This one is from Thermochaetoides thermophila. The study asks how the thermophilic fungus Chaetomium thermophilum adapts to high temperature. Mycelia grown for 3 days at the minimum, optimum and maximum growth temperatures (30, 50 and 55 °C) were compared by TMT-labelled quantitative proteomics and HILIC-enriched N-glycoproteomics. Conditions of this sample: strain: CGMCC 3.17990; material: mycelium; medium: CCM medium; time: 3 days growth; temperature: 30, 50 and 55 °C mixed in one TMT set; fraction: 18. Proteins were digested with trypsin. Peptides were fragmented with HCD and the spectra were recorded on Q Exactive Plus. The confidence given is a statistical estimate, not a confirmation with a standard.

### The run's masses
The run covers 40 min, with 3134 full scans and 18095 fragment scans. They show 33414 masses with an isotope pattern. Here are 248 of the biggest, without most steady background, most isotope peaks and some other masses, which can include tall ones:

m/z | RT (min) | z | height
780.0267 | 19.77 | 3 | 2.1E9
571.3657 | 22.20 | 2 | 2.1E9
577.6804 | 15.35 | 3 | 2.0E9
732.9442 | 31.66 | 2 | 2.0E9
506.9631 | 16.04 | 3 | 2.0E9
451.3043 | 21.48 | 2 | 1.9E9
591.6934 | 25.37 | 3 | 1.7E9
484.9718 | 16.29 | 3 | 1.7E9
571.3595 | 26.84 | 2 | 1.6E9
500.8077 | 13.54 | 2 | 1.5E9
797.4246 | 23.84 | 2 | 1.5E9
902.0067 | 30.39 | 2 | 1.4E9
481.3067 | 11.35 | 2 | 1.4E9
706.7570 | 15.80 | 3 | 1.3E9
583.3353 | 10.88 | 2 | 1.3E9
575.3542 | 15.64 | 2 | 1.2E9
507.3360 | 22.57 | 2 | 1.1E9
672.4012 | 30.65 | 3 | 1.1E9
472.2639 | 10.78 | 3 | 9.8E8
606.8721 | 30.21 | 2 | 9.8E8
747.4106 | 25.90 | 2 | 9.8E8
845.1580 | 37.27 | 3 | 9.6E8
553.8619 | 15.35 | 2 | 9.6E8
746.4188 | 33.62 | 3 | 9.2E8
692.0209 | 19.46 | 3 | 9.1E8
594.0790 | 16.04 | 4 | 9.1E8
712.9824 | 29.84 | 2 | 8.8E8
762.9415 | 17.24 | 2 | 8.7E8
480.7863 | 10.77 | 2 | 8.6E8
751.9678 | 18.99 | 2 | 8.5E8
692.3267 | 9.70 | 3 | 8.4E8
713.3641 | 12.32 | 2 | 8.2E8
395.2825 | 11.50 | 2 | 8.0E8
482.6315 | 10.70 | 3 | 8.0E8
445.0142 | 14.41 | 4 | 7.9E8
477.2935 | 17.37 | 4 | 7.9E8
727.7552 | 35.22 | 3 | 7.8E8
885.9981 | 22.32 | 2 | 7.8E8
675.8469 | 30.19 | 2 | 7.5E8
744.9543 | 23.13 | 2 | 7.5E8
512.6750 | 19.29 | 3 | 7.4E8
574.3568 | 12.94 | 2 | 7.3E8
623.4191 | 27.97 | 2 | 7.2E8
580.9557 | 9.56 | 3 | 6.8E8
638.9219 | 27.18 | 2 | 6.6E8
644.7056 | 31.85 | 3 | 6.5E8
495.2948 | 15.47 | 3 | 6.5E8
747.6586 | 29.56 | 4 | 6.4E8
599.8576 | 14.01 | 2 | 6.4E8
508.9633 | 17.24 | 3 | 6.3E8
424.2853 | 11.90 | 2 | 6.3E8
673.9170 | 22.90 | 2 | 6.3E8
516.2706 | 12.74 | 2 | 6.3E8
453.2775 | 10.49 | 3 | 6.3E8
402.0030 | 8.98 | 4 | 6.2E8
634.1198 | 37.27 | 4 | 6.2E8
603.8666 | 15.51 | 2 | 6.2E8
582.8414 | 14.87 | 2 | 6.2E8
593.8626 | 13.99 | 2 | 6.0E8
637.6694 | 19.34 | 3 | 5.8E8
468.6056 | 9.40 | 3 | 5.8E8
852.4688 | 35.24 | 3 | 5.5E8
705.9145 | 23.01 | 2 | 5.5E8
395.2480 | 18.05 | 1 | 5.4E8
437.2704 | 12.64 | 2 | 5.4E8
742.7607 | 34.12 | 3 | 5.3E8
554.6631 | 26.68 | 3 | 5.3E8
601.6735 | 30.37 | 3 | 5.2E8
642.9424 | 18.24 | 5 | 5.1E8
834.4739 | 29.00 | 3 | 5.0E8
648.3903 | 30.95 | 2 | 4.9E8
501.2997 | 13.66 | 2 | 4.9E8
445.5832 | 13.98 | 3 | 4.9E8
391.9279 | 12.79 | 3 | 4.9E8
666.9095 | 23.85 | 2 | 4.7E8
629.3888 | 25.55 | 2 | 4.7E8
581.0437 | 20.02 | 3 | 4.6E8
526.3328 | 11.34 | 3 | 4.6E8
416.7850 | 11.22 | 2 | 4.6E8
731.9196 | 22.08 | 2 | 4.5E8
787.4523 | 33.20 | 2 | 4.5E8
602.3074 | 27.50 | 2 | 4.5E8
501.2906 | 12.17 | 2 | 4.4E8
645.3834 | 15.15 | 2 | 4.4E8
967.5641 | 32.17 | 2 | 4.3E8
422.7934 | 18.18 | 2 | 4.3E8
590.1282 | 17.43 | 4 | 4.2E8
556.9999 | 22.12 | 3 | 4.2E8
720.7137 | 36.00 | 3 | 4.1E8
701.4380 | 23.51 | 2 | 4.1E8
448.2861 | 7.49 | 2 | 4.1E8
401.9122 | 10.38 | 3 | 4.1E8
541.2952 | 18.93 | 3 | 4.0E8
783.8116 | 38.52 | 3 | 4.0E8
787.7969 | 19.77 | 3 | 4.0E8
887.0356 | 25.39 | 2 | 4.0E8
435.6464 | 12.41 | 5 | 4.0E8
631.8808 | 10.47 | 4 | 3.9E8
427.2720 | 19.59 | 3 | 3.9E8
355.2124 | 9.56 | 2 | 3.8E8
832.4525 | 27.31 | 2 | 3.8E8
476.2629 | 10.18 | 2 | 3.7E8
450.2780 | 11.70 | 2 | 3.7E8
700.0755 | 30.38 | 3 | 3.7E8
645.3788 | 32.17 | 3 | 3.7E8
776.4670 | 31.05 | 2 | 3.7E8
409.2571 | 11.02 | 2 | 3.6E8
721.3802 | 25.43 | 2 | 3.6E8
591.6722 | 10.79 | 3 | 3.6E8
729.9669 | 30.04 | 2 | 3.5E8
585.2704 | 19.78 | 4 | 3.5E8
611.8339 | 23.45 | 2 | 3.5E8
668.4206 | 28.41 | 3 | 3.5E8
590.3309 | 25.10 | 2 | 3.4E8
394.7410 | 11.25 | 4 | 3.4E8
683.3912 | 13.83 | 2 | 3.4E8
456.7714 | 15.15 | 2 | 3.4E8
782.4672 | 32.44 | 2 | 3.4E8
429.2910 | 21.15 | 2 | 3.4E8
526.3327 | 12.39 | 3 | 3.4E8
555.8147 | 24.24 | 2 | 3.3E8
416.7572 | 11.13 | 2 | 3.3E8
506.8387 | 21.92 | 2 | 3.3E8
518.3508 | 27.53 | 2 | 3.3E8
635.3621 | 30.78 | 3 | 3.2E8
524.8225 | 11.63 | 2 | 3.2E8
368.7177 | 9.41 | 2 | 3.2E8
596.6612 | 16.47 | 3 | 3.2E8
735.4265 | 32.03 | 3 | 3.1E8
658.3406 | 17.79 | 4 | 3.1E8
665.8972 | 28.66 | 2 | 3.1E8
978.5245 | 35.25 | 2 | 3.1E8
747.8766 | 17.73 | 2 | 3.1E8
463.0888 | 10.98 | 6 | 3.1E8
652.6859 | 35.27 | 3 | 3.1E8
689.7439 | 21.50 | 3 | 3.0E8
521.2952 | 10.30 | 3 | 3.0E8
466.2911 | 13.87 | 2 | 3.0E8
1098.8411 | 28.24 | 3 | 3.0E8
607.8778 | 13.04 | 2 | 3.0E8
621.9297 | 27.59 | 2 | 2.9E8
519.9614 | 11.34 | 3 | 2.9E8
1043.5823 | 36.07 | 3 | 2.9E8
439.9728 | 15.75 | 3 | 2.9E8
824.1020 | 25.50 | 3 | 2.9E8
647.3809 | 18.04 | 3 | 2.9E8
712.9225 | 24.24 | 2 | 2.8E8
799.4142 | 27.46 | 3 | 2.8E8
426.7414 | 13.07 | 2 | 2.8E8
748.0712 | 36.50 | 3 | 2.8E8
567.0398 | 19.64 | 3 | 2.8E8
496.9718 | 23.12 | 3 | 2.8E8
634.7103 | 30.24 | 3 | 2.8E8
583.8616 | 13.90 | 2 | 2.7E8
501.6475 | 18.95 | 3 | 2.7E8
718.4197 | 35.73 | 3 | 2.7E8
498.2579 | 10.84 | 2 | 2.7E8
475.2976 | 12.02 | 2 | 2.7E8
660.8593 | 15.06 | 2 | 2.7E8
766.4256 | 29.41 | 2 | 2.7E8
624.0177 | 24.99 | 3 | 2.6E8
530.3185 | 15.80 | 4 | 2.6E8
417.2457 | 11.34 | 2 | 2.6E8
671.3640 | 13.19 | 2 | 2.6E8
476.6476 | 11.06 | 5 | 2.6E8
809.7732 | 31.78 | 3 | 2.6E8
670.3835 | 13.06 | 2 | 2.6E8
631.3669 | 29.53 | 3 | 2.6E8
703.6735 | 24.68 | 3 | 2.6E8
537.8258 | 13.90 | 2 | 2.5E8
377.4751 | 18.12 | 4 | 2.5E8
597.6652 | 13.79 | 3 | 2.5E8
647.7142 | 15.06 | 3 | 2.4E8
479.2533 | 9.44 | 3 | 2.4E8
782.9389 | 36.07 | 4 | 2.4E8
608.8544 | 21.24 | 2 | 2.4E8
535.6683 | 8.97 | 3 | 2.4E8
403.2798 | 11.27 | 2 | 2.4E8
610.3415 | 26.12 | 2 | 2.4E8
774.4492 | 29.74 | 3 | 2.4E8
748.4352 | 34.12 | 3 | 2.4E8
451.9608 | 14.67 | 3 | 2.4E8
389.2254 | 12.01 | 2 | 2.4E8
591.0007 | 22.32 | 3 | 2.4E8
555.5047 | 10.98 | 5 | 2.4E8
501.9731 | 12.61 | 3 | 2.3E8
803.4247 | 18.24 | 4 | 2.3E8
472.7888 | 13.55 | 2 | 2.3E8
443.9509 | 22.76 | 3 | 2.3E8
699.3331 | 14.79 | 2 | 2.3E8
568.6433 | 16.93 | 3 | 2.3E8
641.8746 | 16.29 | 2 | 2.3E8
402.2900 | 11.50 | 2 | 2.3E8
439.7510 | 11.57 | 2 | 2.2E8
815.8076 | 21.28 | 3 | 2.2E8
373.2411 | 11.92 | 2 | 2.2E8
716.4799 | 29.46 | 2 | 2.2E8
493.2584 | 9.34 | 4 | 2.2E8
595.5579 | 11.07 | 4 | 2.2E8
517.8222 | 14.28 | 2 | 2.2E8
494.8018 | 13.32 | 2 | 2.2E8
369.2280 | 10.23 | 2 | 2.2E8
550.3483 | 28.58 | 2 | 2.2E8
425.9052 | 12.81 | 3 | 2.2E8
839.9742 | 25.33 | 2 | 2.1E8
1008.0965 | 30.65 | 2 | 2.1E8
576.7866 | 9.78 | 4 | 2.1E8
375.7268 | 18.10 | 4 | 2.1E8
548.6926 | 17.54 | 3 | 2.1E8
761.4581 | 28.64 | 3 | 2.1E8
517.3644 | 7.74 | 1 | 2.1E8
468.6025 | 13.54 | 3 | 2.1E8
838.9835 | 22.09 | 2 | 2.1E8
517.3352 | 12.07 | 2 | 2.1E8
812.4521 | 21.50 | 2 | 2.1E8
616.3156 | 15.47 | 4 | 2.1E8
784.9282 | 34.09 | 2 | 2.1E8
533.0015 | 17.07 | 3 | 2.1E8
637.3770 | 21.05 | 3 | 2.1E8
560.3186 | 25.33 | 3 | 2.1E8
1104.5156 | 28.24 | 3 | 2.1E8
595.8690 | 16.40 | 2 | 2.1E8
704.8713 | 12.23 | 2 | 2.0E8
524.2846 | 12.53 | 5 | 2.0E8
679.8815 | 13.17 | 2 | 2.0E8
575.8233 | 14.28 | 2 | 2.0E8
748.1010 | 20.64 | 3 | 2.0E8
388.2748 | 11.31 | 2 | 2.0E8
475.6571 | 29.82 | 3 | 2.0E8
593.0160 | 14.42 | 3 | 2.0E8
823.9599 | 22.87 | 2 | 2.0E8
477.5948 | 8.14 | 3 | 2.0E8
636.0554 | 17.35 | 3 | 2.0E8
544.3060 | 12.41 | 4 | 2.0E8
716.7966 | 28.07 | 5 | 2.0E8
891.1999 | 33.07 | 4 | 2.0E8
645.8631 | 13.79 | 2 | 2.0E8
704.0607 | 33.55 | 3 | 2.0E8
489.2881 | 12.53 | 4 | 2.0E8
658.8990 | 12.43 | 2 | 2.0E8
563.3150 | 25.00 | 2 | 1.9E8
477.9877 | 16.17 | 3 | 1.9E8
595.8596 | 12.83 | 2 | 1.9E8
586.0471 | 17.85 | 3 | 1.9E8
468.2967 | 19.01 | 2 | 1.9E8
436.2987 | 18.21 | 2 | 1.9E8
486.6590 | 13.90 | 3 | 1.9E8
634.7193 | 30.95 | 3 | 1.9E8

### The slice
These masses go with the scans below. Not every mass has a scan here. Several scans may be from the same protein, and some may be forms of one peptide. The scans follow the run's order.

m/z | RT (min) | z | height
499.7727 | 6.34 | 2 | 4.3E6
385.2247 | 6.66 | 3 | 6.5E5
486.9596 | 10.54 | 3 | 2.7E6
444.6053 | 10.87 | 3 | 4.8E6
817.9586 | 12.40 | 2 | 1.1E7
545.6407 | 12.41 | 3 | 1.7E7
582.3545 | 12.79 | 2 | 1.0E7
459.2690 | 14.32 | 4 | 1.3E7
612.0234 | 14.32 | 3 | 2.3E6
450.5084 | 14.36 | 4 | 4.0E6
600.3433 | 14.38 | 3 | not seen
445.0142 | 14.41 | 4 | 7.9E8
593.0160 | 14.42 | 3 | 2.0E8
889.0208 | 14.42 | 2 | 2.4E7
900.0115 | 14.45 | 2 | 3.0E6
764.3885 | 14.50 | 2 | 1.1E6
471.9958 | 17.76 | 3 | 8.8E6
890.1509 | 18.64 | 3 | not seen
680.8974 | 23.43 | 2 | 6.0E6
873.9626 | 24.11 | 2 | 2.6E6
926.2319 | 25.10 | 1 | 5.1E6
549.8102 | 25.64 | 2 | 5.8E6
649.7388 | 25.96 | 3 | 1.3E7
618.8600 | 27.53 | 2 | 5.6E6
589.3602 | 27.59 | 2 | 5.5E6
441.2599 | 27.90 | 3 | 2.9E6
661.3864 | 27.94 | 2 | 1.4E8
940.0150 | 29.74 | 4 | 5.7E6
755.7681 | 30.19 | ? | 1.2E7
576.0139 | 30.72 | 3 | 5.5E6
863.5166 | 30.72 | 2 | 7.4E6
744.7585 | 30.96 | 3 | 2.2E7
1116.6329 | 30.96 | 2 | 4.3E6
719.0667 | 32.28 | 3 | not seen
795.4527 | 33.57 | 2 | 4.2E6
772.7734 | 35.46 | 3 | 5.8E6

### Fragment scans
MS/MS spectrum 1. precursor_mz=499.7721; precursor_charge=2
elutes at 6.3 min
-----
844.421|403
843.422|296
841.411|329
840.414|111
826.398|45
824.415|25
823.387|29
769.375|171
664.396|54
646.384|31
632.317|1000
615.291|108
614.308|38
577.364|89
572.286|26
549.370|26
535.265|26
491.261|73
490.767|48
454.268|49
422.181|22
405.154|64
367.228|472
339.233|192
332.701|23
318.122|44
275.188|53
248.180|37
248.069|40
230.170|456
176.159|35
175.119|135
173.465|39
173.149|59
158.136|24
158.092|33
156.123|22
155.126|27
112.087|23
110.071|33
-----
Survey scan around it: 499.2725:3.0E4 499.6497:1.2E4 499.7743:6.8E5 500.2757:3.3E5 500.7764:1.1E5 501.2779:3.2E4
Best match: (tmt)-HPGAMTR
Confidence: 0.50
Source protein: Putative chitin synthase regulatory factor (CTHT_0059700, G0SEU1, Chaetomium thermophilum), if the peptide is right
Marked peaks: immonium H 110.07, immonium R-NH3 112.09, y(1)-NH3 158.09, y(1) 175.12, cleaved tag 230.17, a(1) 339.23, b(1) 367.23, precursor-H2O^2 490.77, precursor-NH3^2 491.26, y(5) 535.27, y(6)-H2O 614.31, y(6)-NH3 615.29, y(6) 632.32

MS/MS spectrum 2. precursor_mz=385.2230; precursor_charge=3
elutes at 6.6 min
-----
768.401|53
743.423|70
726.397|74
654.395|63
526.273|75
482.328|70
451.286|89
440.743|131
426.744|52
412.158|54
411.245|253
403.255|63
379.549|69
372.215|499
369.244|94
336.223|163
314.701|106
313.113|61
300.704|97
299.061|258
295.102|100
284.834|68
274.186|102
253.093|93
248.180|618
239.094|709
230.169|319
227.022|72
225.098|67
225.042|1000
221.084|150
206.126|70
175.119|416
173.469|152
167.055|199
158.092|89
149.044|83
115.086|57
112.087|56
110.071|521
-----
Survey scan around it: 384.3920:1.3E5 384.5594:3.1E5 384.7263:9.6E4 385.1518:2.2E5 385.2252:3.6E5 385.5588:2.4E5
Best match: (tmt)-RLEDHVR
Confidence: 0.90
Source protein: Putative fatty acid binding protein (CTHT_0005980, G0RYA3, Chaetomium thermophilum)
Marked peaks: immonium H 110.07, immonium R-NH3 112.09, y(1)-NH3 158.09, y(1) 175.12, y(3)^2 206.13, cleaved tag 230.17, y(2) 274.19, b(3)^2 314.70, b(4)^2 372.22, precursor-NH3^3 379.55, y(3) 411.25, b(5)^2 440.74, b(2)-NH3 482.33, y(4) 526.27, b(4)-NH3 726.40, b(4) 743.42, y(6) 768.40

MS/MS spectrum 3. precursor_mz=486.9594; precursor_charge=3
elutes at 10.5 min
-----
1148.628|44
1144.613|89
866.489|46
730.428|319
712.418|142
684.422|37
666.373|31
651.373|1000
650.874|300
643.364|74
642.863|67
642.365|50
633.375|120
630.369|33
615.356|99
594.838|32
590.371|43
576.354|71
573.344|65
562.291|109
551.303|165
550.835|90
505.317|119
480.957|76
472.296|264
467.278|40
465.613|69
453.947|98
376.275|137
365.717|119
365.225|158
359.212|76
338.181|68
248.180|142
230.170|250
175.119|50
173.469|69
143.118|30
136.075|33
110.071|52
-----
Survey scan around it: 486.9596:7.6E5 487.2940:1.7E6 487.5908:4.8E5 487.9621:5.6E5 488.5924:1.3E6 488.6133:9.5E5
Best match: (tmt)-ELTRPGAEK(tmt)
Confidence: 0.99
Source protein: Putative FAD-binding protein (CTHT_0068050, G0SGY9, Chaetomium thermophilum)
Marked peaks: cleaved tag 230.17, b(1) 359.21, b(4)^2 365.23, y(5)^2 365.72, y(1) 376.28, b(2) 472.30, precursor-H2O^3 480.96, y(2) 505.32, y(8)^2 550.84, b(3) 573.34, y(3) 576.35, y(4) 633.38, b(4)-NH3 712.42, y(5) 730.43, b(6)-NH3 866.49

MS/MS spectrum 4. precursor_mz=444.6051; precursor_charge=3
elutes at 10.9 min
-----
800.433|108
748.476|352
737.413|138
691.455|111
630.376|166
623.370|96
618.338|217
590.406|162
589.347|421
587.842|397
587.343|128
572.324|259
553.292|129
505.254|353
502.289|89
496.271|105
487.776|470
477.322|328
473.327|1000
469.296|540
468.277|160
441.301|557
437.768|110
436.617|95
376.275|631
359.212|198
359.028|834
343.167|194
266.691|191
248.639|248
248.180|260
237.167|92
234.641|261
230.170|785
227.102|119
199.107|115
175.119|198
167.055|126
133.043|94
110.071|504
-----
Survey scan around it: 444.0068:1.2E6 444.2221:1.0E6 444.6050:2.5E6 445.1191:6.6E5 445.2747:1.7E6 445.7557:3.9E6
Best match: (tmt)-VEGGIDRK(tmt)
Confidence: 0.85
Source protein: RNA helicase (CTHT_0027620, G0S768, Chaetomium thermophilum)
Marked peaks: cleaved tag 230.17, y(2)^2 266.69, y(1) 376.28, y(6)^2 437.77, y(7)^2 502.29, b(4) 572.32, y(3)-NH3 630.38, b(6) 800.43

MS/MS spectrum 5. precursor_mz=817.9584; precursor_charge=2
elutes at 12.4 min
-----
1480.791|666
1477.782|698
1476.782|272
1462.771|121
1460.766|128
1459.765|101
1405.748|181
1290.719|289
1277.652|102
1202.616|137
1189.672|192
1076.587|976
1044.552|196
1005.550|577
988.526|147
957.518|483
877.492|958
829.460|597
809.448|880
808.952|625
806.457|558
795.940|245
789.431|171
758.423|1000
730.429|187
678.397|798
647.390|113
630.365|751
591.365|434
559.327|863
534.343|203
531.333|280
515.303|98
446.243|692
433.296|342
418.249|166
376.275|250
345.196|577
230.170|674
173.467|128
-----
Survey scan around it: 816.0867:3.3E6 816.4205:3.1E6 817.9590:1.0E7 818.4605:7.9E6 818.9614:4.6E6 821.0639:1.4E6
Best match: (tmt)-DTIAQAQSGTGK(tmt)
Confidence: 0.99
Source protein: RNA helicase (CTHT_0027620, G0S768, Chaetomium thermophilum)
Marked peaks: cleaved tag 230.17, b(1) 345.20, y(1) 376.28, a(2) 418.25, y(2) 433.30, b(2) 446.24, a(3) 531.33, y(3) 534.34, b(3) 559.33, y(4) 591.37, b(4) 630.37, y(5) 678.40, a(5) 730.43, b(5) 758.42, y(6)-NH3 789.43, y(6) 806.46, precursor-H2O^2 808.95, precursor-NH3^2 809.45, b(6) 829.46, y(7) 877.49, b(7) 957.52, y(8)-NH3 988.53, y(8) 1005.55, b(8) 1044.55, y(9) 1076.59, y(10) 1189.67, b(10) 1202.62, y(11) 1290.72

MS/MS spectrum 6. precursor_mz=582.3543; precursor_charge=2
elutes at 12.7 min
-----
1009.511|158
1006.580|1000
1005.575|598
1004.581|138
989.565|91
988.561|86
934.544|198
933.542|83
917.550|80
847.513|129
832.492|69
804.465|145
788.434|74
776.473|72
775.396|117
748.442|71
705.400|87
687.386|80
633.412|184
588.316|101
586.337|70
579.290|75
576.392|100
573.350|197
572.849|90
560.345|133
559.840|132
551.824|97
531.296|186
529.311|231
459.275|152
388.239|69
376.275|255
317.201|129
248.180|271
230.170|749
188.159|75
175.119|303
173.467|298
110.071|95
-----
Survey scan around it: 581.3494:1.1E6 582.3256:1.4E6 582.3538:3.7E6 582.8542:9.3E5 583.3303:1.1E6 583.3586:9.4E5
Best match: (tmt)-SVDGVTK(tmt)
Confidence: 0.90
Source protein: Ubiquitin interaction domain-containing protein (CTHT_0028720, G0S7T2, Chaetomium thermophilum)
Marked peaks: cleaved tag 230.17, b(1) 317.20, y(1) 376.28, b(3) 531.30, precursor-H2O^2 573.35, y(3) 576.39, b(4) 588.32, y(4) 633.41, b(5) 687.39, y(5) 748.44, b(6) 788.43, y(6) 847.51

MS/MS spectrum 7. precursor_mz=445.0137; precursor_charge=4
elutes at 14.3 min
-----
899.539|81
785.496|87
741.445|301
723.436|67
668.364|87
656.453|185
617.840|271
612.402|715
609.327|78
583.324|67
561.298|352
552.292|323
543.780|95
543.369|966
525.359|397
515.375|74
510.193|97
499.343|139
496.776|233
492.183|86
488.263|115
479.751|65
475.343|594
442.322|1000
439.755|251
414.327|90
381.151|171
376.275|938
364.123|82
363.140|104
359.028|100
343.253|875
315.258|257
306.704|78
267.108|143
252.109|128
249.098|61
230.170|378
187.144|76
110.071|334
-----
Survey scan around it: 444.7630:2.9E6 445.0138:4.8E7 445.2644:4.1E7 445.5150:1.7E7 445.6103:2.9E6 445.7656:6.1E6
Best match: (tmt)-IVTLENHEHVK(tmt)
Confidence: 0.99
Source protein: Inhibitor I9 domain-containing protein (CTHT_0030080, G0S3P0, Chaetomium thermophilum)
Marked peaks: immonium H 110.07, cleaved tag 230.17, int. HE-H2O 249.10, int. NH 252.11, int. HE 267.11, y(3)^2 306.70, a(1) 315.26, b(1) 343.25, int. ENH-H2O 363.14, y(1) 376.28, int. ENH 381.15, a(2) 414.33, y(5)^2 439.76, b(2) 442.32, y(2) 475.34, y(6)-NH3^2 488.26, y(6)^2 496.78, int. ENHE 510.19, a(3) 515.38, b(3)-H2O 525.36, b(3) 543.37, y(7)-H2O^2 552.29, y(7)^2 561.30, b(8)^2 583.32, y(8)-NH3^2 609.33, y(3) 612.40, y(8)^2 617.84, b(4) 656.45, y(9)^2 668.36, y(4)-H2O 723.44, y(4) 741.45, b(5) 785.50, b(6) 899.54

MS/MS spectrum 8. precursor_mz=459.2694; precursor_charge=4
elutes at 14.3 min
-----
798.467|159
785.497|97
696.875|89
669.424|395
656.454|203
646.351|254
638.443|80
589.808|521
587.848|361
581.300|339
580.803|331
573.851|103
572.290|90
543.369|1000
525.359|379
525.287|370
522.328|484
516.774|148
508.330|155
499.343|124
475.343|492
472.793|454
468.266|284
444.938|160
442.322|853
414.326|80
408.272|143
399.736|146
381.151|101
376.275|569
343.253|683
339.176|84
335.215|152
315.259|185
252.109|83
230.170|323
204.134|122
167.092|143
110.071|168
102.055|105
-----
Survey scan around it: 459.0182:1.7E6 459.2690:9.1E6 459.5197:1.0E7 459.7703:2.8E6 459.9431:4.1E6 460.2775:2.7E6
Relative to scan 7, this peptide measures about 57.02 Da heavier. Shared peaks include that scan's b(1), b(2), b(3), b(4), b(5), y(1) and y(2). Moved by the same mass, divided by the ion's charge: scan 7's y(3) to 669.42, y(3)^2 to 335.22, y(4) to 798.47, y(5)^2 to 468.27, y(6)^2 to 525.29.
Best match: (tmt)-IVTLENHEH(cam)VK(tmt)
Confidence: 0.90
Source protein: Inhibitor I9 domain-containing protein (CTHT_0030080, G0S3P0, Chaetomium thermophilum)
Marked peaks: immonium E 102.06, immonium H 110.07, cleaved tag 230.17, int. NH 252.11, a(1) 315.26, y(3)^2 335.22, b(1) 343.25, y(1) 376.28, int. ENH 381.15, y(4)^2 399.74, a(2) 414.33, b(2) 442.32, y(5)^2 468.27, y(2) 475.34, y(6)-NH3^2 516.77, y(6)^2 525.29, b(3)-H2O 525.36, b(3) 543.37, y(7)-H2O^2 580.80, y(7)-NH3^2 581.30, y(7)^2 589.81, b(4)-H2O 638.44, y(8)^2 646.35, b(4) 656.45, y(3) 669.42, y(9)^2 696.88, b(5) 785.50, y(4) 798.47

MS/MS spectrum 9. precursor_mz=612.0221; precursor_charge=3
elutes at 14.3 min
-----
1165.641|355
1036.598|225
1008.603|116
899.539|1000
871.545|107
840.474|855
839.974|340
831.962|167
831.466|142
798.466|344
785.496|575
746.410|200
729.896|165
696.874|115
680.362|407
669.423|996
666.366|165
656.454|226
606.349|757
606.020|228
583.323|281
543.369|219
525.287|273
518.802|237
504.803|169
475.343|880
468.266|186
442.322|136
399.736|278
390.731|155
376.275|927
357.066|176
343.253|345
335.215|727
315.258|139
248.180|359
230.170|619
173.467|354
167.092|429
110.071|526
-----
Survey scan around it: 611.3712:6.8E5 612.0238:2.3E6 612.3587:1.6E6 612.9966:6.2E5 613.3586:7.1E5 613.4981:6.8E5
The same neutral mass as scan 8, at another charge and at about the same time. Shared peaks include that scan's y(2), y(3), y(3)^2, y(4), y(4)^2, y(5)^2, y(6)^2 and y(9)^2.
Best match: (tmt)-IVTLENHEH(cam)VK(tmt)
Confidence: 0.90
Source protein: Inhibitor I9 domain-containing protein (CTHT_0030080, G0S3P0, Chaetomium thermophilum)
Marked peaks: immonium H 110.07, cleaved tag 230.17, a(1) 315.26, y(3)^2 335.22, b(1) 343.25, y(1) 376.28, y(4)-H2O^2 390.73, y(4)^2 399.74, b(2) 442.32, y(5)^2 468.27, y(2) 475.34, b(7)^2 518.80, y(6)^2 525.29, b(3) 543.37, b(8)^2 583.32, precursor-H2O^3 606.02, precursor-NH3^3 606.35, b(4) 656.45, y(3) 669.42, b(9)^2 680.36, y(9)^2 696.87, b(10)^2 729.90, y(10)^2 746.41, b(5) 785.50, y(4) 798.47, a(6) 871.55, b(6) 899.54, a(7) 1008.60, b(7) 1036.60, b(8) 1165.64

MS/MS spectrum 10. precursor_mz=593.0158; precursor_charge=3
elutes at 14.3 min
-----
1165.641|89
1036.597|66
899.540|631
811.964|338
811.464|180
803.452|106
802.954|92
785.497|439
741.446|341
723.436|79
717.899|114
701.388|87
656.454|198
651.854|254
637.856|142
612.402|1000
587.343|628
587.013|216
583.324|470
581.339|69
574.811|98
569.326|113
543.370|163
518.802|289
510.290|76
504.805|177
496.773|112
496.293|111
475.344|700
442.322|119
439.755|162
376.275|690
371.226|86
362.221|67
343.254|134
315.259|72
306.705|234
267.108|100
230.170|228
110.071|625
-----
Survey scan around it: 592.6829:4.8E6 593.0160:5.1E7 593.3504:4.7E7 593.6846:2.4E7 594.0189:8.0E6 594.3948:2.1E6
The same neutral mass as scan 7, in a different charge state and at about the same time. Recurring here: scan 7's b(8)^2, y(1), y(2), y(3), y(3)^2, y(4), y(5)^2 and y(6)^2.
Best match: (tmt)-IVTLENHEHVK(tmt)
Confidence: 0.99
Source protein: Inhibitor I9 domain-containing protein (CTHT_0030080, G0S3P0, Chaetomium thermophilum)
Marked peaks: immonium H 110.07, cleaved tag 230.17, int. HE 267.11, y(3)^2 306.71, a(1) 315.26, b(1) 343.25, y(4)-H2O^2 362.22, y(4)^2 371.23, y(1) 376.28, y(5)^2 439.76, b(2) 442.32, y(2) 475.34, y(6)^2 496.77, b(7)-NH3^2 510.29, b(7)^2 518.80, b(3) 543.37, b(8)-NH3^2 574.81, b(8)^2 583.32, precursor-H2O^3 587.01, precursor-NH3^3 587.34, y(3) 612.40, b(9)^2 651.85, b(4) 656.45, b(10)^2 701.39, y(10)^2 717.90, y(4)-H2O 723.44, y(4) 741.45, b(5) 785.50, b(6) 899.54, b(7) 1036.60, b(8) 1165.64

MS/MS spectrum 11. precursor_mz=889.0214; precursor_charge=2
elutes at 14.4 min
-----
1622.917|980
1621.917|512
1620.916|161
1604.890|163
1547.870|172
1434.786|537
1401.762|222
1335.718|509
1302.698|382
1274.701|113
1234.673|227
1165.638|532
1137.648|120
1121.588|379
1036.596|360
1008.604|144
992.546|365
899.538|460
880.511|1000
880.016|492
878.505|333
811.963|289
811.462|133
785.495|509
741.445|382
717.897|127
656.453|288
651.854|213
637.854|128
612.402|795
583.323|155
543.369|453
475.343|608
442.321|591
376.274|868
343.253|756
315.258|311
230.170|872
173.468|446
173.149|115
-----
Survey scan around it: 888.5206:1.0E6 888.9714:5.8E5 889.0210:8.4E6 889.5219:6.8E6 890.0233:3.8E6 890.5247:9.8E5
Same neutral mass as scan 7, at another charge and at about the same time. Shared peaks include that scan's b(4), b(5), b(6), b(8)^2, y(1), y(2), y(3) and y(4).
Best match: (tmt)-IVTLENHEHVK(tmt)
Confidence: 0.99
Source protein: Inhibitor I9 domain-containing protein (CTHT_0030080, G0S3P0, Chaetomium thermophilum)
Marked peaks: cleaved tag 230.17, a(1) 315.26, b(1) 343.25, y(1) 376.27, b(2) 442.32, y(2) 475.34, b(3) 543.37, b(8)^2 583.32, y(3) 612.40, b(9)^2 651.85, b(4) 656.45, y(10)^2 717.90, y(4) 741.45, b(5) 785.50, y(5) 878.51, precursor-H2O^2 880.02, precursor-NH3^2 880.51, b(6) 899.54, y(6) 992.55, a(7) 1008.60, b(7) 1036.60, y(7) 1121.59, a(8) 1137.65, b(8) 1165.64, y(8) 1234.67, a(9) 1274.70, b(9) 1302.70, y(9) 1335.72, b(10) 1401.76, y(10) 1434.79

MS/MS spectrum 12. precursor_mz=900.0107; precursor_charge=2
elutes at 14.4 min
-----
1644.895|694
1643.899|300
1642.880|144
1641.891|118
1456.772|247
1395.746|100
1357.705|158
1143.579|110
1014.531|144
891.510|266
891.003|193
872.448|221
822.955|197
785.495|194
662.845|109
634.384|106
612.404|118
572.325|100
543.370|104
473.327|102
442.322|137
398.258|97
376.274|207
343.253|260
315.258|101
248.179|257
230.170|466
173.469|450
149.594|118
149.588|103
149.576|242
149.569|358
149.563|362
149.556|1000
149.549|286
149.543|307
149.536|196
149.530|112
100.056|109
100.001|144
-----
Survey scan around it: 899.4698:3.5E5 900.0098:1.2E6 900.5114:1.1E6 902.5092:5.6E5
Compared with scan 11, this peptide measures about 21.98 Da heavier. Shared peaks include that scan's b(1), b(2), b(3), b(5), y(1) and y(3). Shifted by that mass, divided by the ion's charge: that scan's b(9)^2 to 662.85, y(6) to 1014.53, y(7) to 1143.58, y(9) to 1357.71, y(10) to 1456.77.
Best match: (tmt)-IVTLENHEHVK(tmt) plus a sodium ion in place of a proton (+21.982 Da), site not determined
Confidence: 0.90
Source protein: Inhibitor I9 domain-containing protein (CTHT_0030080, G0S3P0, Chaetomium thermophilum)
Marked peaks: cleaved tag 230.17, a(1) 315.26, b(1) 343.25, y(1) 376.27, b(2) 442.32, b(3) 543.37, y(3) 612.40, b(9)^2 662.85, b(5) 785.50, precursor-H2O^2 891.00, precursor-H2O^2 13C 891.51, y(6) 1014.53, y(7) 1143.58, y(9) 1357.71, y(10) 1456.77

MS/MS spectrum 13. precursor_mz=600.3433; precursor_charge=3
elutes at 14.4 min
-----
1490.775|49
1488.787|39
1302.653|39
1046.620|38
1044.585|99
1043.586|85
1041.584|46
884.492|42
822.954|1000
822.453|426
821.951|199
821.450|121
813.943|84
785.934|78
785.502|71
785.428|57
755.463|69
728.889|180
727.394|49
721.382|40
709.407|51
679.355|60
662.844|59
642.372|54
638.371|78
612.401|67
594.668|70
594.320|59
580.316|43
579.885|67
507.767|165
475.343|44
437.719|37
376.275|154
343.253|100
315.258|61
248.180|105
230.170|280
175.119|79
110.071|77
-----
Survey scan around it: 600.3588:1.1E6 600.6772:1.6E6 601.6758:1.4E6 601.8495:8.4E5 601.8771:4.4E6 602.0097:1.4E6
The same neutral mass as scan 12, in a different charge state and at about the same time. Recurring here: scan 12's b(1), b(5), b(9)^2, y(1) and y(3).
Best match: (tmt)-IVTLENHEHVK(tmt) plus a sodium ion in place of a proton (+21.982 Da), site not determined
Confidence: 0.90
Source protein: Inhibitor I9 domain-containing protein (CTHT_0030080, G0S3P0, Chaetomium thermophilum)
Marked peaks: immonium H 110.07, cleaved tag 230.17, a(1) 315.26, b(1) 343.25, y(1) 376.28, y(2) 475.34, y(6)^2 507.77, b(8)^2 594.32, precursor-NH3^3 594.67, y(3) 612.40, b(9)^2 662.84, y(9)^2 679.36, y(10)^2 728.89, b(5) 785.50

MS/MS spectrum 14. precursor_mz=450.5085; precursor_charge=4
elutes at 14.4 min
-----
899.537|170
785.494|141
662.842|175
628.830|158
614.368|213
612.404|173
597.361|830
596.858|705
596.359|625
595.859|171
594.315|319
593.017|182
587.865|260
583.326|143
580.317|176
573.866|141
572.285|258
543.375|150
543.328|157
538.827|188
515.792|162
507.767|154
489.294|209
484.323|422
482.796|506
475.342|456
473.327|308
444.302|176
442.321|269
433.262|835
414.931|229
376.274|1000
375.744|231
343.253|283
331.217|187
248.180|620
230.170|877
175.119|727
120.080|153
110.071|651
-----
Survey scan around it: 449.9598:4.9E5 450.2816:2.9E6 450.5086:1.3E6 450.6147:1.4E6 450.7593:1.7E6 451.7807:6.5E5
Same neutral mass as scan 12, in a different charge state and at about the same time. Shared peaks include scan 12's b(1), b(2), b(5), b(9)^2, y(1) and y(3).
Best match: (tmt)-IVTLENHEHVK(tmt) with a sodium ion in place of a proton (+21.982 Da) (unlocalised)
Confidence: 0.90
Source protein: Inhibitor I9 domain-containing protein (CTHT_0030080, G0S3P0, Chaetomium thermophilum)
Marked peaks: immonium H 110.07, cleaved tag 230.17, b(1) 343.25, y(1) 376.27, b(2) 442.32, y(2) 475.34, y(6)^2 507.77, y(7)^2 572.29, b(8)^2 594.32, y(3) 612.40, y(8)^2 628.83, b(9)^2 662.84, b(5) 785.49, b(6) 899.54

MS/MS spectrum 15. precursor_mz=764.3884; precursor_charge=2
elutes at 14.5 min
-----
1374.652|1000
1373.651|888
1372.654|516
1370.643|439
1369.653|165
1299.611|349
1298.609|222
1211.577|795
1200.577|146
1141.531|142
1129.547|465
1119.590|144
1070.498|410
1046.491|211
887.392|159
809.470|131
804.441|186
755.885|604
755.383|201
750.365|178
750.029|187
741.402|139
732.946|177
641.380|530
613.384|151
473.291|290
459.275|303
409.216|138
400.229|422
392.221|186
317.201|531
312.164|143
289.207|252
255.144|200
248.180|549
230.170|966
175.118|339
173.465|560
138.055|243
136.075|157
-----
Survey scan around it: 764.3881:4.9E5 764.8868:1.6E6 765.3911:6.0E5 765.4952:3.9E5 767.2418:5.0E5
Best match: (tmt)-SPNLYGNSQYR
Confidence: 0.90
Source protein: Putative chitin synthase regulatory factor (CTHT_0059700, G0SEU1, Chaetomium thermophilum)
Marked peaks: immonium Y 136.08, y(1) 175.12, cleaved tag 230.17, a(1) 289.21, b(1) 317.20, a(4) 613.38, b(4) 641.38, precursor-H2O^2 755.38, b(5) 804.44, y(7) 887.39, y(10) 1211.58

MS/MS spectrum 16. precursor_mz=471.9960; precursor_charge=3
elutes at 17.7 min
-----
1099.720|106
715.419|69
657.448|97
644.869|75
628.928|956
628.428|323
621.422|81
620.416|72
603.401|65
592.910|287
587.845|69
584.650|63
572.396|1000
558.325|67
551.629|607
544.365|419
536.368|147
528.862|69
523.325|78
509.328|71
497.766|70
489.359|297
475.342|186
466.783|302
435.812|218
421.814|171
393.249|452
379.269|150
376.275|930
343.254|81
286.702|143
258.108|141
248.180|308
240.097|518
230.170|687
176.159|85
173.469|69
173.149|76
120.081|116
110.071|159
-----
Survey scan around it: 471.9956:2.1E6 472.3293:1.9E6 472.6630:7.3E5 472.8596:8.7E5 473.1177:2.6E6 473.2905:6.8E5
Best match: no confident match

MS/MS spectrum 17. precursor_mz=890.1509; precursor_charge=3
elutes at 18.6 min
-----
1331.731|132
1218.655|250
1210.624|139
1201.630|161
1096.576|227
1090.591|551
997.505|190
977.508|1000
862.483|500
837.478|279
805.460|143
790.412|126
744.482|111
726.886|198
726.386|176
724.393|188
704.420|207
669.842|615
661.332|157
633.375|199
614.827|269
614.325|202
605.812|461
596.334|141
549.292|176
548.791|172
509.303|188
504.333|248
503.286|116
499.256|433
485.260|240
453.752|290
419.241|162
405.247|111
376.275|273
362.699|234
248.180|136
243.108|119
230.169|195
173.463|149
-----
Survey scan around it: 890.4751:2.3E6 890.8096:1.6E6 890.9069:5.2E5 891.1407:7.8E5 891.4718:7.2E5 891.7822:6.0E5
Best match: (tmt)-AAHSQLC(cam)VNQLQLNGTAEQK(tmt)
Confidence: 0.90
Source protein: Isovaleryl-CoA dehydrogenase-like protein (CTHT_0013310, G0S1E5, Chaetomium thermophilum)
Marked peaks: cleaved tag 230.17, int. NQ 243.11, b(5)^2 362.70, y(1) 376.28, b(6)^2 419.24, b(7)^2 499.26, y(2) 504.33, b(3) 509.30, b(8)^2 548.79, b(8)^2 13C 549.29, b(4) 596.33, b(9)^2 605.81, y(3) 633.38, b(10)-NH3^2 661.33, b(10)^2 669.84, b(5) 724.39, b(11)^2 726.39, b(11)^2 13C 726.89, b(12)^2 790.41, y(5) 805.46, b(6) 837.48, y(6) 862.48, b(7) 997.51, b(8) 1096.58, b(9) 1210.62

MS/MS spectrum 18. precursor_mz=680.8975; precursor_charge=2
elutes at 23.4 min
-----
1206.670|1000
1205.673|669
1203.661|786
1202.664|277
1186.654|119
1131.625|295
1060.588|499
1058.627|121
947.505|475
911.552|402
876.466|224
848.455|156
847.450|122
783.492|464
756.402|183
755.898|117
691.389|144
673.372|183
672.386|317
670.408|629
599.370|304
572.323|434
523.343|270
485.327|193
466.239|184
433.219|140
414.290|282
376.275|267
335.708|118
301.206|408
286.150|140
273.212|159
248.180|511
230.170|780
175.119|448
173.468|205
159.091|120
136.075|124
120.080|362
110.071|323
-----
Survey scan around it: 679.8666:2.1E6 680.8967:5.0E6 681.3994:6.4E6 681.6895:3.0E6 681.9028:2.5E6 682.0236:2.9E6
Best match: (tmt)-ALANALQFQR
Confidence: 0.99
Source protein: Leucine rich repeat domain-containing protein (CTHT_0069340, G0SHA7, Chaetomium thermophilum)
Marked peaks: immonium F 120.08, y(1) 175.12, cleaved tag 230.17, a(1) 273.21, y(2)-NH3 286.15, b(1) 301.21, b(2) 414.29, y(3)-NH3 433.22, b(3) 485.33, b(4) 599.37, b(5) 670.41, precursor-NH3^2 672.39, y(5) 691.39, b(6) 783.49, y(7) 876.47, b(7) 911.55, y(8) 947.51, b(8) 1058.63, y(9) 1060.59

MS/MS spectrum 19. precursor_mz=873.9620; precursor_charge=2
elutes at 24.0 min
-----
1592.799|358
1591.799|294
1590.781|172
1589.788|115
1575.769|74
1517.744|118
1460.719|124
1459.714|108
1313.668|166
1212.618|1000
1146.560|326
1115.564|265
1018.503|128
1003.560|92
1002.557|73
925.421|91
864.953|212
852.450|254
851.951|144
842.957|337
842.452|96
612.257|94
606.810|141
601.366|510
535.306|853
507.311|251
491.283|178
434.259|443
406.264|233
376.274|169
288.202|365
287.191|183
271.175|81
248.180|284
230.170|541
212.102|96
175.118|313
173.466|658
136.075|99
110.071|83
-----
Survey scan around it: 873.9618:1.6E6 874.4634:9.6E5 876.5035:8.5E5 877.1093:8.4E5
Best match: (tmt)-GFTPPSQSDLAELR
Confidence: 0.99
Source protein: Isovaleryl-CoA dehydrogenase-like protein (CTHT_0013310, G0S1E5, Chaetomium thermophilum)
Marked peaks: y(1) 175.12, cleaved tag 230.17, y(2)-NH3 271.18, b(1) 287.19, y(2) 288.20, a(2) 406.26, b(2) 434.26, a(3) 507.31, b(3) 535.31, y(5) 601.37, y(11)^2 606.81, int. PPSQSD 612.26, precursor-H2O^2 864.95, y(10) 1115.56, b(9) 1146.56, y(11) 1212.62, y(12) 1313.67, b(12) 1459.71, b(12) 13C 1460.72

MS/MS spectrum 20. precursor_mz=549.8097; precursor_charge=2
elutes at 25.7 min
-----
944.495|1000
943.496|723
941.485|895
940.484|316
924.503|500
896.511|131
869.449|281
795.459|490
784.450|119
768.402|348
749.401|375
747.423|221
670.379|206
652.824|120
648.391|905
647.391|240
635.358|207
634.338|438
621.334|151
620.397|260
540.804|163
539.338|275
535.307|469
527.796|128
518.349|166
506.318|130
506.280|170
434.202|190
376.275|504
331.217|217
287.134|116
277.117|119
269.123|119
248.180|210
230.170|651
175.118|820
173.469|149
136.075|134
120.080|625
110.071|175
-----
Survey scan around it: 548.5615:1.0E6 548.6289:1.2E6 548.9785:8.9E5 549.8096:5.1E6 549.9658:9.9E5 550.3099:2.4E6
Best match: (tmt)-TFGIFER
Confidence: 0.99
Source protein: U3 snoRNP protein (CTHT_0020090, G0S387, Chaetomium thermophilum)
Marked peaks: immonium F 120.08, y(1) 175.12, cleaved tag 230.17, y(2)-NH3 287.13, b(1) 331.22, y(3)-NH3 434.20, b(3) 535.31, precursor-H2O^2 540.80, a(4) 620.40, y(5) 621.33, b(4) 648.39, y(6) 768.40, b(5) 795.46, a(6) 896.51, b(6) 924.50

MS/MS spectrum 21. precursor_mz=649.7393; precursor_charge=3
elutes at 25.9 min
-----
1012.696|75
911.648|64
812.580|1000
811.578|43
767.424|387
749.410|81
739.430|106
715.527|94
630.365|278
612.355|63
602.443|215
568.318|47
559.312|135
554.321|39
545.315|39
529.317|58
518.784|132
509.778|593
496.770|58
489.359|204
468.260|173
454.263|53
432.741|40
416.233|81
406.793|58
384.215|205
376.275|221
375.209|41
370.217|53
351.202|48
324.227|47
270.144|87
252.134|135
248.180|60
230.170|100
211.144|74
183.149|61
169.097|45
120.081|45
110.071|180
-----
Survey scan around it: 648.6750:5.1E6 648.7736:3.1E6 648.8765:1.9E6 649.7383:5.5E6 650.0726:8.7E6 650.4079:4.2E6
Best match: (tmt)-ADITHPATVPLLLK(tmt)
Confidence: 0.99
Source protein: Putative tRNA (cytidine(32)/guanosine(34)-2'-O)-methyltransferase (CTHT_0040920, G0SA41, Chaetomium thermophilum)
Marked peaks: immonium H 110.07, int. PA 169.10, int. PL-CO 183.15, int. PL 211.14, cleaved tag 230.17, int. PAT-H2O 252.13, int. PAT 270.14, int. PLL 324.23, b(5)-H2O^2 375.21, y(1) 376.28, b(5)^2 384.22, y(5)^2 406.79, b(2) 416.23, b(6)^2 432.74, b(7)^2 468.26, y(2) 489.36, b(8)-H2O^2 509.78, b(8)^2 518.78, b(3) 529.32, b(9)-H2O^2 559.31, b(9)^2 568.32, y(3) 602.44, b(4)-H2O 612.36, b(4) 630.37, y(4) 715.53, a(5) 739.43, b(5)-H2O 749.41, b(5) 767.42, y(5) 812.58, y(6) 911.65, y(7) 1012.70

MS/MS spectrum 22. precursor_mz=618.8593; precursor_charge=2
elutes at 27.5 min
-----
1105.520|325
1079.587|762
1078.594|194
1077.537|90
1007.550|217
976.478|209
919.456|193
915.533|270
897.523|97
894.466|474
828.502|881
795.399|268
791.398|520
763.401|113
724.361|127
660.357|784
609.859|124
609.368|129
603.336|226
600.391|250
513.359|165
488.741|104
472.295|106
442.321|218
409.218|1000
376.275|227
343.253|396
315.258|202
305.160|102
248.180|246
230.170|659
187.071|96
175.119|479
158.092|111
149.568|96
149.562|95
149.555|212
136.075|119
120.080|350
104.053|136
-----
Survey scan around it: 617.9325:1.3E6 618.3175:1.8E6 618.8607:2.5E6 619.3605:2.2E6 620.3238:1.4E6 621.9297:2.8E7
Best match: (tmt)-LVASLDSFR
Confidence: 0.99
Source protein: Uncharacterized protein (CTHT_0007400, G0RYP3, Chaetomium thermophilum)
Marked peaks: immonium F 120.08, y(1)-NH3 158.09, y(1) 175.12, cleaved tag 230.17, y(2)-NH3 305.16, a(1) 315.26, b(1) 343.25, y(3) 409.22, b(2) 442.32, b(3) 513.36, b(4) 600.39, precursor-H2O^2 609.86, y(6) 724.36, y(7) 795.40, b(6) 828.50, y(8) 894.47, b(7)-H2O 897.52, b(7) 915.53

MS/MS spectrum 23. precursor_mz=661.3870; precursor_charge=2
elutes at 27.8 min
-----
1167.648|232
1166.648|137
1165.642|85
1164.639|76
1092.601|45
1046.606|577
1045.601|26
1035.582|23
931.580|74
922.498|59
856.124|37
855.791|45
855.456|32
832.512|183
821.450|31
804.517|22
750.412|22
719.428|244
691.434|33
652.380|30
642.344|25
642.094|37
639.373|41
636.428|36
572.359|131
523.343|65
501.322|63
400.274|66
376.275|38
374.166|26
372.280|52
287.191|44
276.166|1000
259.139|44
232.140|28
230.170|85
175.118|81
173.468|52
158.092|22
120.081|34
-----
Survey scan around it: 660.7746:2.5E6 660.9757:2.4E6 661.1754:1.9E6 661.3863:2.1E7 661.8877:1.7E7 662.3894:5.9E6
Best match: (tmt)-GITAFIVDTR
Confidence: 0.99
Source protein: Isovaleryl-CoA dehydrogenase-like protein (CTHT_0013310, G0S1E5, Chaetomium thermophilum)
Marked peaks: immonium F 120.08, y(1)-NH3 158.09, y(1) 175.12, cleaved tag 230.17, y(2)-NH3 259.14, y(2) 276.17, b(1) 287.19, a(2) 372.28, y(3)-NH3 374.17, b(2) 400.27, b(3) 501.32, b(4) 572.36, precursor-H2O^2 652.38, a(5) 691.43, b(5) 719.43, y(6) 750.41, a(6) 804.52, y(7) 821.45, b(6) 832.51, y(8) 922.50, b(7) 931.58, y(9) 1035.58, b(8) 1046.61

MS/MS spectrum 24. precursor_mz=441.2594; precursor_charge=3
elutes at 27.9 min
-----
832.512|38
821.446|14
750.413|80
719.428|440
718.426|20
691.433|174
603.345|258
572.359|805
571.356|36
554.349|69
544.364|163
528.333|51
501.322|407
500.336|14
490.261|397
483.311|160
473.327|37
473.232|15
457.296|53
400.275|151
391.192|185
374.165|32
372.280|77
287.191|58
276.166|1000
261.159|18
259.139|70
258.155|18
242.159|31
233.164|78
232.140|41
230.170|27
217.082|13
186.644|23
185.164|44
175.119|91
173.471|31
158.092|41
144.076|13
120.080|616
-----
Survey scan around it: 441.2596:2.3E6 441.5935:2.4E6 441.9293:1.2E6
Same neutral mass as scan 23, in a different charge state and at about the same time. Recurring here: scan 23's b(3), b(4), b(5), b(6), y(1), y(2), y(6) and y(7).
Best match: (tmt)-GITAFIVDTR
Confidence: 0.99
Source protein: Isovaleryl-CoA dehydrogenase-like protein (CTHT_0013310, G0S1E5, Chaetomium thermophilum)
Marked peaks: immonium F 120.08, y(1)-NH3 158.09, y(1) 175.12, int. DT 217.08, cleaved tag 230.17, int. FI-CO 233.16, y(2)-H2O 258.16, y(2)-NH3 259.14, int. FI 261.16, y(2) 276.17, b(1) 287.19, a(2) 372.28, y(3)-NH3 374.17, y(3) 391.19, b(2) 400.28, y(4)-NH3 473.23, a(3) 473.33, b(3)-H2O 483.31, y(4) 490.26, b(3) 501.32, a(4) 544.36, b(4)-H2O 554.35, b(4) 572.36, y(5) 603.35, a(5) 691.43, b(5) 719.43, y(6) 750.41, y(7) 821.45, b(6) 832.51

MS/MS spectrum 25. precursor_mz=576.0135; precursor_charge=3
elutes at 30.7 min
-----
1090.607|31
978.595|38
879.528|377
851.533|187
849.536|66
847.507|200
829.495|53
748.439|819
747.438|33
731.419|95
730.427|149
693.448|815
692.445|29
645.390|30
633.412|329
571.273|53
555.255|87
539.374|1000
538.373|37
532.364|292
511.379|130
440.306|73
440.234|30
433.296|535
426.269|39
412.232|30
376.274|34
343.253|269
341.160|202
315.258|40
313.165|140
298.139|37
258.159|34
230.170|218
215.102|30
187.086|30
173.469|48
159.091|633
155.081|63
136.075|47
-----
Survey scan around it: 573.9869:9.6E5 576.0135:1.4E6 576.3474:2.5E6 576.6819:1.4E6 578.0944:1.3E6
Best match: unassigned

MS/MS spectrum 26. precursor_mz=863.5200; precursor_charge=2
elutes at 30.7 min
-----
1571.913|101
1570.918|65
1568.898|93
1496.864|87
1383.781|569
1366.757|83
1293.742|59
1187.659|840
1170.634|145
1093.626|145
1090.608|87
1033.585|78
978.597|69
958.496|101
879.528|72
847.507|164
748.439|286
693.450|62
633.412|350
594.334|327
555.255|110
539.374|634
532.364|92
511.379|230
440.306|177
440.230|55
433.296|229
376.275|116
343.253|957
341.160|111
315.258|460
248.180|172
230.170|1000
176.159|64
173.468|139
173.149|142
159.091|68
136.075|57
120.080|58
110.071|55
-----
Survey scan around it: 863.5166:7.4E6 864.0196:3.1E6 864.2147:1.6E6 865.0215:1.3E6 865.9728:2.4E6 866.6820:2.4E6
Best match: no peptide assigned

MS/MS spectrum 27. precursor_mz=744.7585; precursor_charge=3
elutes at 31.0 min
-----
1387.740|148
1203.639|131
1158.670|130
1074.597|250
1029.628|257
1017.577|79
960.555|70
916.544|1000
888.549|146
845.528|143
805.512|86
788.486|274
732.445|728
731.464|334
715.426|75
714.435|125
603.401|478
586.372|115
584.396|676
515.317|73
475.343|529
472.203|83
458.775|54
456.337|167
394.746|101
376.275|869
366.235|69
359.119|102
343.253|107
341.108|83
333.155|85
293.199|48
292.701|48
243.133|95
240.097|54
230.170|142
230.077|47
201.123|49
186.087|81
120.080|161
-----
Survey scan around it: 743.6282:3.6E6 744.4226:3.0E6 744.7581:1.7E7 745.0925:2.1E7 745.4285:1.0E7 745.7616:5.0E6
Best match: (tmt)-ILQFGQIEGGDIEQVK(tmt)
Confidence: 0.99
Source protein: Phosphatidylserine decarboxylase proenzyme 1, mitochondrial (PSD1, G0SGZ1, Chaetomium thermophilum)
Marked peaks: immonium F 120.08, int. GQ 186.09, int. GGD 230.08, cleaved tag 230.17, int. IE 243.13, int. QFG 333.16, b(1) 343.25, int. EGGD 359.12, y(1) 376.28, b(2) 456.34, y(2) 475.34, b(3) 584.40, y(3)-NH3 586.37, y(3) 603.40, b(4)-NH3 714.44, b(4) 731.46, y(4) 732.45, b(5) 788.49, y(5) 845.53, a(6) 888.55, b(6) 916.54, y(6) 960.56, y(7) 1017.58, b(7) 1029.63, y(8) 1074.60, b(8) 1158.67, y(9) 1203.64, b(11) 1387.74

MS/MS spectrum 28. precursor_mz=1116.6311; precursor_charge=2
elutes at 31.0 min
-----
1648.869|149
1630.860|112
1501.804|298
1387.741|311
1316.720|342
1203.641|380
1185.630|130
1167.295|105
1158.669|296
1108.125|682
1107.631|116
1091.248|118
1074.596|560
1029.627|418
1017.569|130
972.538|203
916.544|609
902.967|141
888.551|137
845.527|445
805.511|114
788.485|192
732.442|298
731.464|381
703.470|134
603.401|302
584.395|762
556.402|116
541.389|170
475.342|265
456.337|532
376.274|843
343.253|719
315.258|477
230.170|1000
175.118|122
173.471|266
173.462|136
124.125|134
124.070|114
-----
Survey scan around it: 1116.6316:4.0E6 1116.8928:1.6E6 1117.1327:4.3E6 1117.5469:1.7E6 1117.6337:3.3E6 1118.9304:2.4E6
The same neutral mass as scan 27, in a different charge state and at about the same time. Recurring here: that scan's y(1), y(2), y(3), y(4), y(5), y(7), y(8) and y(9).
Best match: (tmt)-ILQFGQIEGGDIEQVK(tmt)
Confidence: 0.99
Source protein: Phosphatidylserine decarboxylase proenzyme 1, mitochondrial (PSD1, G0SGZ1, Chaetomium thermophilum)
Marked peaks: cleaved tag 230.17, a(1) 315.26, b(1) 343.25, y(1) 376.27, b(2) 456.34, y(2) 475.34, a(3) 556.40, b(3) 584.40, y(3) 603.40, a(4) 703.47, b(4) 731.46, y(4) 732.44, b(5) 788.49, y(5) 845.53, a(6) 888.55, b(6) 916.54, y(7) 1017.57, b(7) 1029.63, y(8) 1074.60, precursor-H2O^2 1107.63, precursor-NH3^2 1108.13, b(8) 1158.67, y(9)-H2O 1185.63, y(9) 1203.64, y(10) 1316.72, b(11) 1387.74, y(12) 1501.80, y(13)-H2O 1630.86, y(13) 1648.87

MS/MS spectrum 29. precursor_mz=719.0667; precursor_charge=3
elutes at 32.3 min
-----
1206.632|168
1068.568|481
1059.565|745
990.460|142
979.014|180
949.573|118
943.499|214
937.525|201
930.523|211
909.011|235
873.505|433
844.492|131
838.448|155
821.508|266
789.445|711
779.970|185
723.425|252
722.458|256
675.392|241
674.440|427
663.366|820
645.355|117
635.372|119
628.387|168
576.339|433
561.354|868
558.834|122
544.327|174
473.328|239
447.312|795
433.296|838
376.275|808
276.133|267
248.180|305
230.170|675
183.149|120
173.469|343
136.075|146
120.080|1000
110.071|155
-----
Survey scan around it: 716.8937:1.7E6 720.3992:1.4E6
Best match: (tmt)-QFGTPIGQ(deam)FQFIQGK(tmt)
Confidence: 0.99
Source protein: Isovaleryl-CoA dehydrogenase-like protein (CTHT_0013310, G0S1E5, Chaetomium thermophilum)
Marked peaks: immonium F 120.08, cleaved tag 230.17, int. FQ 276.13, y(1) 376.28, y(2) 433.30, y(3)-NH3 544.33, y(3) 561.35, a(4) 635.37, b(4)-H2O 645.36, b(4) 663.37, y(4) 674.44, y(5) 821.51, b(6) 873.51, b(7) 930.52, y(6) 949.57, b(8) 1059.57, b(9) 1206.63

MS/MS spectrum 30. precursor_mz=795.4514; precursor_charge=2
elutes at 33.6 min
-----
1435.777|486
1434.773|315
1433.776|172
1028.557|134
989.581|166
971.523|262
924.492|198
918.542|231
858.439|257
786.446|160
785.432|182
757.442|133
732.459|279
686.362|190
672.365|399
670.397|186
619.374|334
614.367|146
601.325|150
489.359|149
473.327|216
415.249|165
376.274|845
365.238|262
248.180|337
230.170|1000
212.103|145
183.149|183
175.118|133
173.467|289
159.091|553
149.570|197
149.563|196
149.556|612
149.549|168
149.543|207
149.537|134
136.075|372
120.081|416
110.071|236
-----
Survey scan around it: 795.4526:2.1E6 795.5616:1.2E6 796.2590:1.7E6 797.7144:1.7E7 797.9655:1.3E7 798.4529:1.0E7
Best match: (tmt)-GQWAWLGWK(tmt)
Confidence: 0.99
Source protein: Ecp2 effector protein domain-containing protein (CTHT_0072670, G0SFZ2, Chaetomium thermophilum)
Marked peaks: immonium W 159.09, cleaved tag 230.17, y(1) 376.27, b(2) 415.25, b(3) 601.33, y(3) 619.37, b(4) 672.37, y(4) 732.46, precursor-H2O^2 786.45, b(5) 858.44, y(5) 918.54, b(6) 971.52, y(6) 989.58, b(7) 1028.56

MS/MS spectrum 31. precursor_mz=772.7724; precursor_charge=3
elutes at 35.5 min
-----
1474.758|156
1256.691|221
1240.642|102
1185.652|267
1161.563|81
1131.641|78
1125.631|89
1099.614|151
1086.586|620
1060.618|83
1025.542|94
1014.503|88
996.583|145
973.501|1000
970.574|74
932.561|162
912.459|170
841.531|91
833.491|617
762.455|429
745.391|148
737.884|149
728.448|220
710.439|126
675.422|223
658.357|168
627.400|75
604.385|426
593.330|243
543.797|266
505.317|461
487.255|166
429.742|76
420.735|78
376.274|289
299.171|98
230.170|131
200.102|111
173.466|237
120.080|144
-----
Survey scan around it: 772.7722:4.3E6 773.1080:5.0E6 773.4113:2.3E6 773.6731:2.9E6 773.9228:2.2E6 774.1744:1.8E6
Best match: (tmt)-EGIESLDLVAQVASAVEK(tmt)
Confidence: 0.99
Source protein: Uncharacterized protein (CTHT_0007400, G0RYP3, Chaetomium thermophilum)
Marked peaks: int. AQ 200.10, cleaved tag 230.17, int. VAQ 299.17, y(1) 376.27, y(2) 505.32, y(3) 604.39, b(4) 658.36, y(4) 675.42, b(5) 745.39, y(5) 762.46, y(6) 833.49, y(7) 932.56, b(7) 973.50, y(8) 1060.62, b(8) 1086.59, b(9) 1185.65, b(10) 1256.69

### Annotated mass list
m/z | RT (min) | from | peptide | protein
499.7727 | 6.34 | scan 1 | (tmt)-HPGAMTR (only a guess) | Putative chitin synthase regulatory factor (G0SEU1), if the peptide is right
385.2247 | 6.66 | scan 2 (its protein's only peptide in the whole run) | (tmt)-RLEDHVR | Putative fatty acid binding protein (G0RYA3) (rests on one peptide)
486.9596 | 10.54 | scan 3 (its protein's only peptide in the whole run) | (tmt)-ELTRPGAEK(tmt) | Putative FAD-binding protein (G0SGY9) (rests on one peptide)
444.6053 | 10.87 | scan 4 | (tmt)-VEGGIDRK(tmt) | RNA helicase (G0S768)
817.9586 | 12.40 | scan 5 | (tmt)-DTIAQAQSGTGK(tmt) | RNA helicase (G0S768)
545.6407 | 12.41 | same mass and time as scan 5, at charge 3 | (tmt)-DTIAQAQSGTGK(tmt) | RNA helicase (G0S768)
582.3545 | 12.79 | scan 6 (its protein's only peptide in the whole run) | (tmt)-SVDGVTK(tmt) | Ubiquitin interaction domain-containing protein (G0S7T2) (rests on one peptide)
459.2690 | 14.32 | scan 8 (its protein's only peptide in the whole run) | (tmt)-IVTLENHEH(cam)VK(tmt) | Inhibitor I9 domain-containing protein (G0S3P0) (rests on one peptide)
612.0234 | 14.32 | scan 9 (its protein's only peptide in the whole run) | (tmt)-IVTLENHEH(cam)VK(tmt) | Inhibitor I9 domain-containing protein (G0S3P0) (rests on one peptide)
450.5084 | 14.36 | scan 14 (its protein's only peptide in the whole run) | (tmt)-IVTLENHEHVK(tmt), carrying a sodium ion in place of a proton (+21.982 Da) at an undetermined site | Inhibitor I9 domain-containing protein (G0S3P0) (rests on one peptide)
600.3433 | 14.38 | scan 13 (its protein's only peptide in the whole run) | (tmt)-IVTLENHEHVK(tmt) with a sodium ion in place of a proton (+21.982 Da) (unlocalised) | Inhibitor I9 domain-containing protein (G0S3P0) (rests on one peptide)
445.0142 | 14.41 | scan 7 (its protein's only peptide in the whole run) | (tmt)-IVTLENHEHVK(tmt) | Inhibitor I9 domain-containing protein (G0S3P0) (rests on one peptide)
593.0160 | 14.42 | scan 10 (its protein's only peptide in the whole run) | (tmt)-IVTLENHEHVK(tmt) | Inhibitor I9 domain-containing protein (G0S3P0) (rests on one peptide)
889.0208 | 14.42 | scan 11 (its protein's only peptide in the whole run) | (tmt)-IVTLENHEHVK(tmt) | Inhibitor I9 domain-containing protein (G0S3P0) (rests on one peptide)
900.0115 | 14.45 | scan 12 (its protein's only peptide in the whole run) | (tmt)-IVTLENHEHVK(tmt) with a sodium ion in place of a proton (+21.982 Da) (unlocalised) | Inhibitor I9 domain-containing protein (G0S3P0) (rests on one peptide)
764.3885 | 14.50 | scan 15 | (tmt)-SPNLYGNSQYR | Putative chitin synthase regulatory factor (G0SEU1)
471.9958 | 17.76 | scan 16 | not assigned | -
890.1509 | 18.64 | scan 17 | (tmt)-AAHSQLC(cam)VNQLQLNGTAEQK(tmt) | Isovaleryl-CoA dehydrogenase-like protein (G0S1E5)
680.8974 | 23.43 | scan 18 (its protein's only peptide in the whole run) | (tmt)-ALANALQFQR | Leucine rich repeat domain-containing protein (G0SHA7) (rests on one peptide)
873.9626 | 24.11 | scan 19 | (tmt)-GFTPPSQSDLAELR | Isovaleryl-CoA dehydrogenase-like protein (G0S1E5)
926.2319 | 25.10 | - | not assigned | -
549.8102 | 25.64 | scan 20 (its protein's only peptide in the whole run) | (tmt)-TFGIFER | U3 snoRNP protein (G0S387) (rests on one peptide)
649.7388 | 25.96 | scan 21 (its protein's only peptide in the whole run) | (tmt)-ADITHPATVPLLLK(tmt) | Putative tRNA (cytidine(32)/guanosine(34)-2'-O)-methyltransferase (G0SA41) (rests on one peptide)
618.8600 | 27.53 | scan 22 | (tmt)-LVASLDSFR | Uncharacterized protein (G0RYP3)
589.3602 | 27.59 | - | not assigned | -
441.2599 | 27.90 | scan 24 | (tmt)-GITAFIVDTR | Isovaleryl-CoA dehydrogenase-like protein (G0S1E5)
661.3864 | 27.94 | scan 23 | (tmt)-GITAFIVDTR | Isovaleryl-CoA dehydrogenase-like protein (G0S1E5)
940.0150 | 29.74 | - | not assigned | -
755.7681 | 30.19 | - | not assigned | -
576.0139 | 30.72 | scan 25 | not assigned | -
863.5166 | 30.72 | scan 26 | not assigned | -
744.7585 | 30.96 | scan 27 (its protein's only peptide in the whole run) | (tmt)-ILQFGQIEGGDIEQVK(tmt) | PSD1 (rests on one peptide)
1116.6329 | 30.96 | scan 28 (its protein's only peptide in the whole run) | (tmt)-ILQFGQIEGGDIEQVK(tmt) | PSD1 (rests on one peptide)
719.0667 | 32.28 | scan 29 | (tmt)-QFGTPIGQ(deam)FQFIQGK(tmt) | Isovaleryl-CoA dehydrogenase-like protein (G0S1E5)
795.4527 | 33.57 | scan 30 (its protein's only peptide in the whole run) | (tmt)-GQWAWLGWK(tmt) | Ecp2 effector protein domain-containing protein (G0SFZ2) (rests on one peptide)
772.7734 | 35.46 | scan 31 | (tmt)-EGIESLDLVAQVASAVEK(tmt) | Uncharacterized protein (G0RYP3)

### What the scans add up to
- Scans 4 and 5: 2 peptides of RNA helicase (CTHT_0027620, G0S768, Chaetomium thermophilum). These scans cover residues 2-9 and 65-76 of its 400 residues.
- Scans 17, 19, 23, 24 and 29: 4 peptides of Isovaleryl-CoA dehydrogenase-like protein (CTHT_0013310, G0S1E5, Chaetomium thermophilum). These scans cover residues 48-61, 137-156, 229-238 and 322-336 of its 439 residues.
- Scans 22 and 31: 2 peptides of Uncharacterized protein (CTHT_0007400, G0RYP3, Chaetomium thermophilum). These scans cover residues 920-937 and 1197-1205 of its 2563 residues.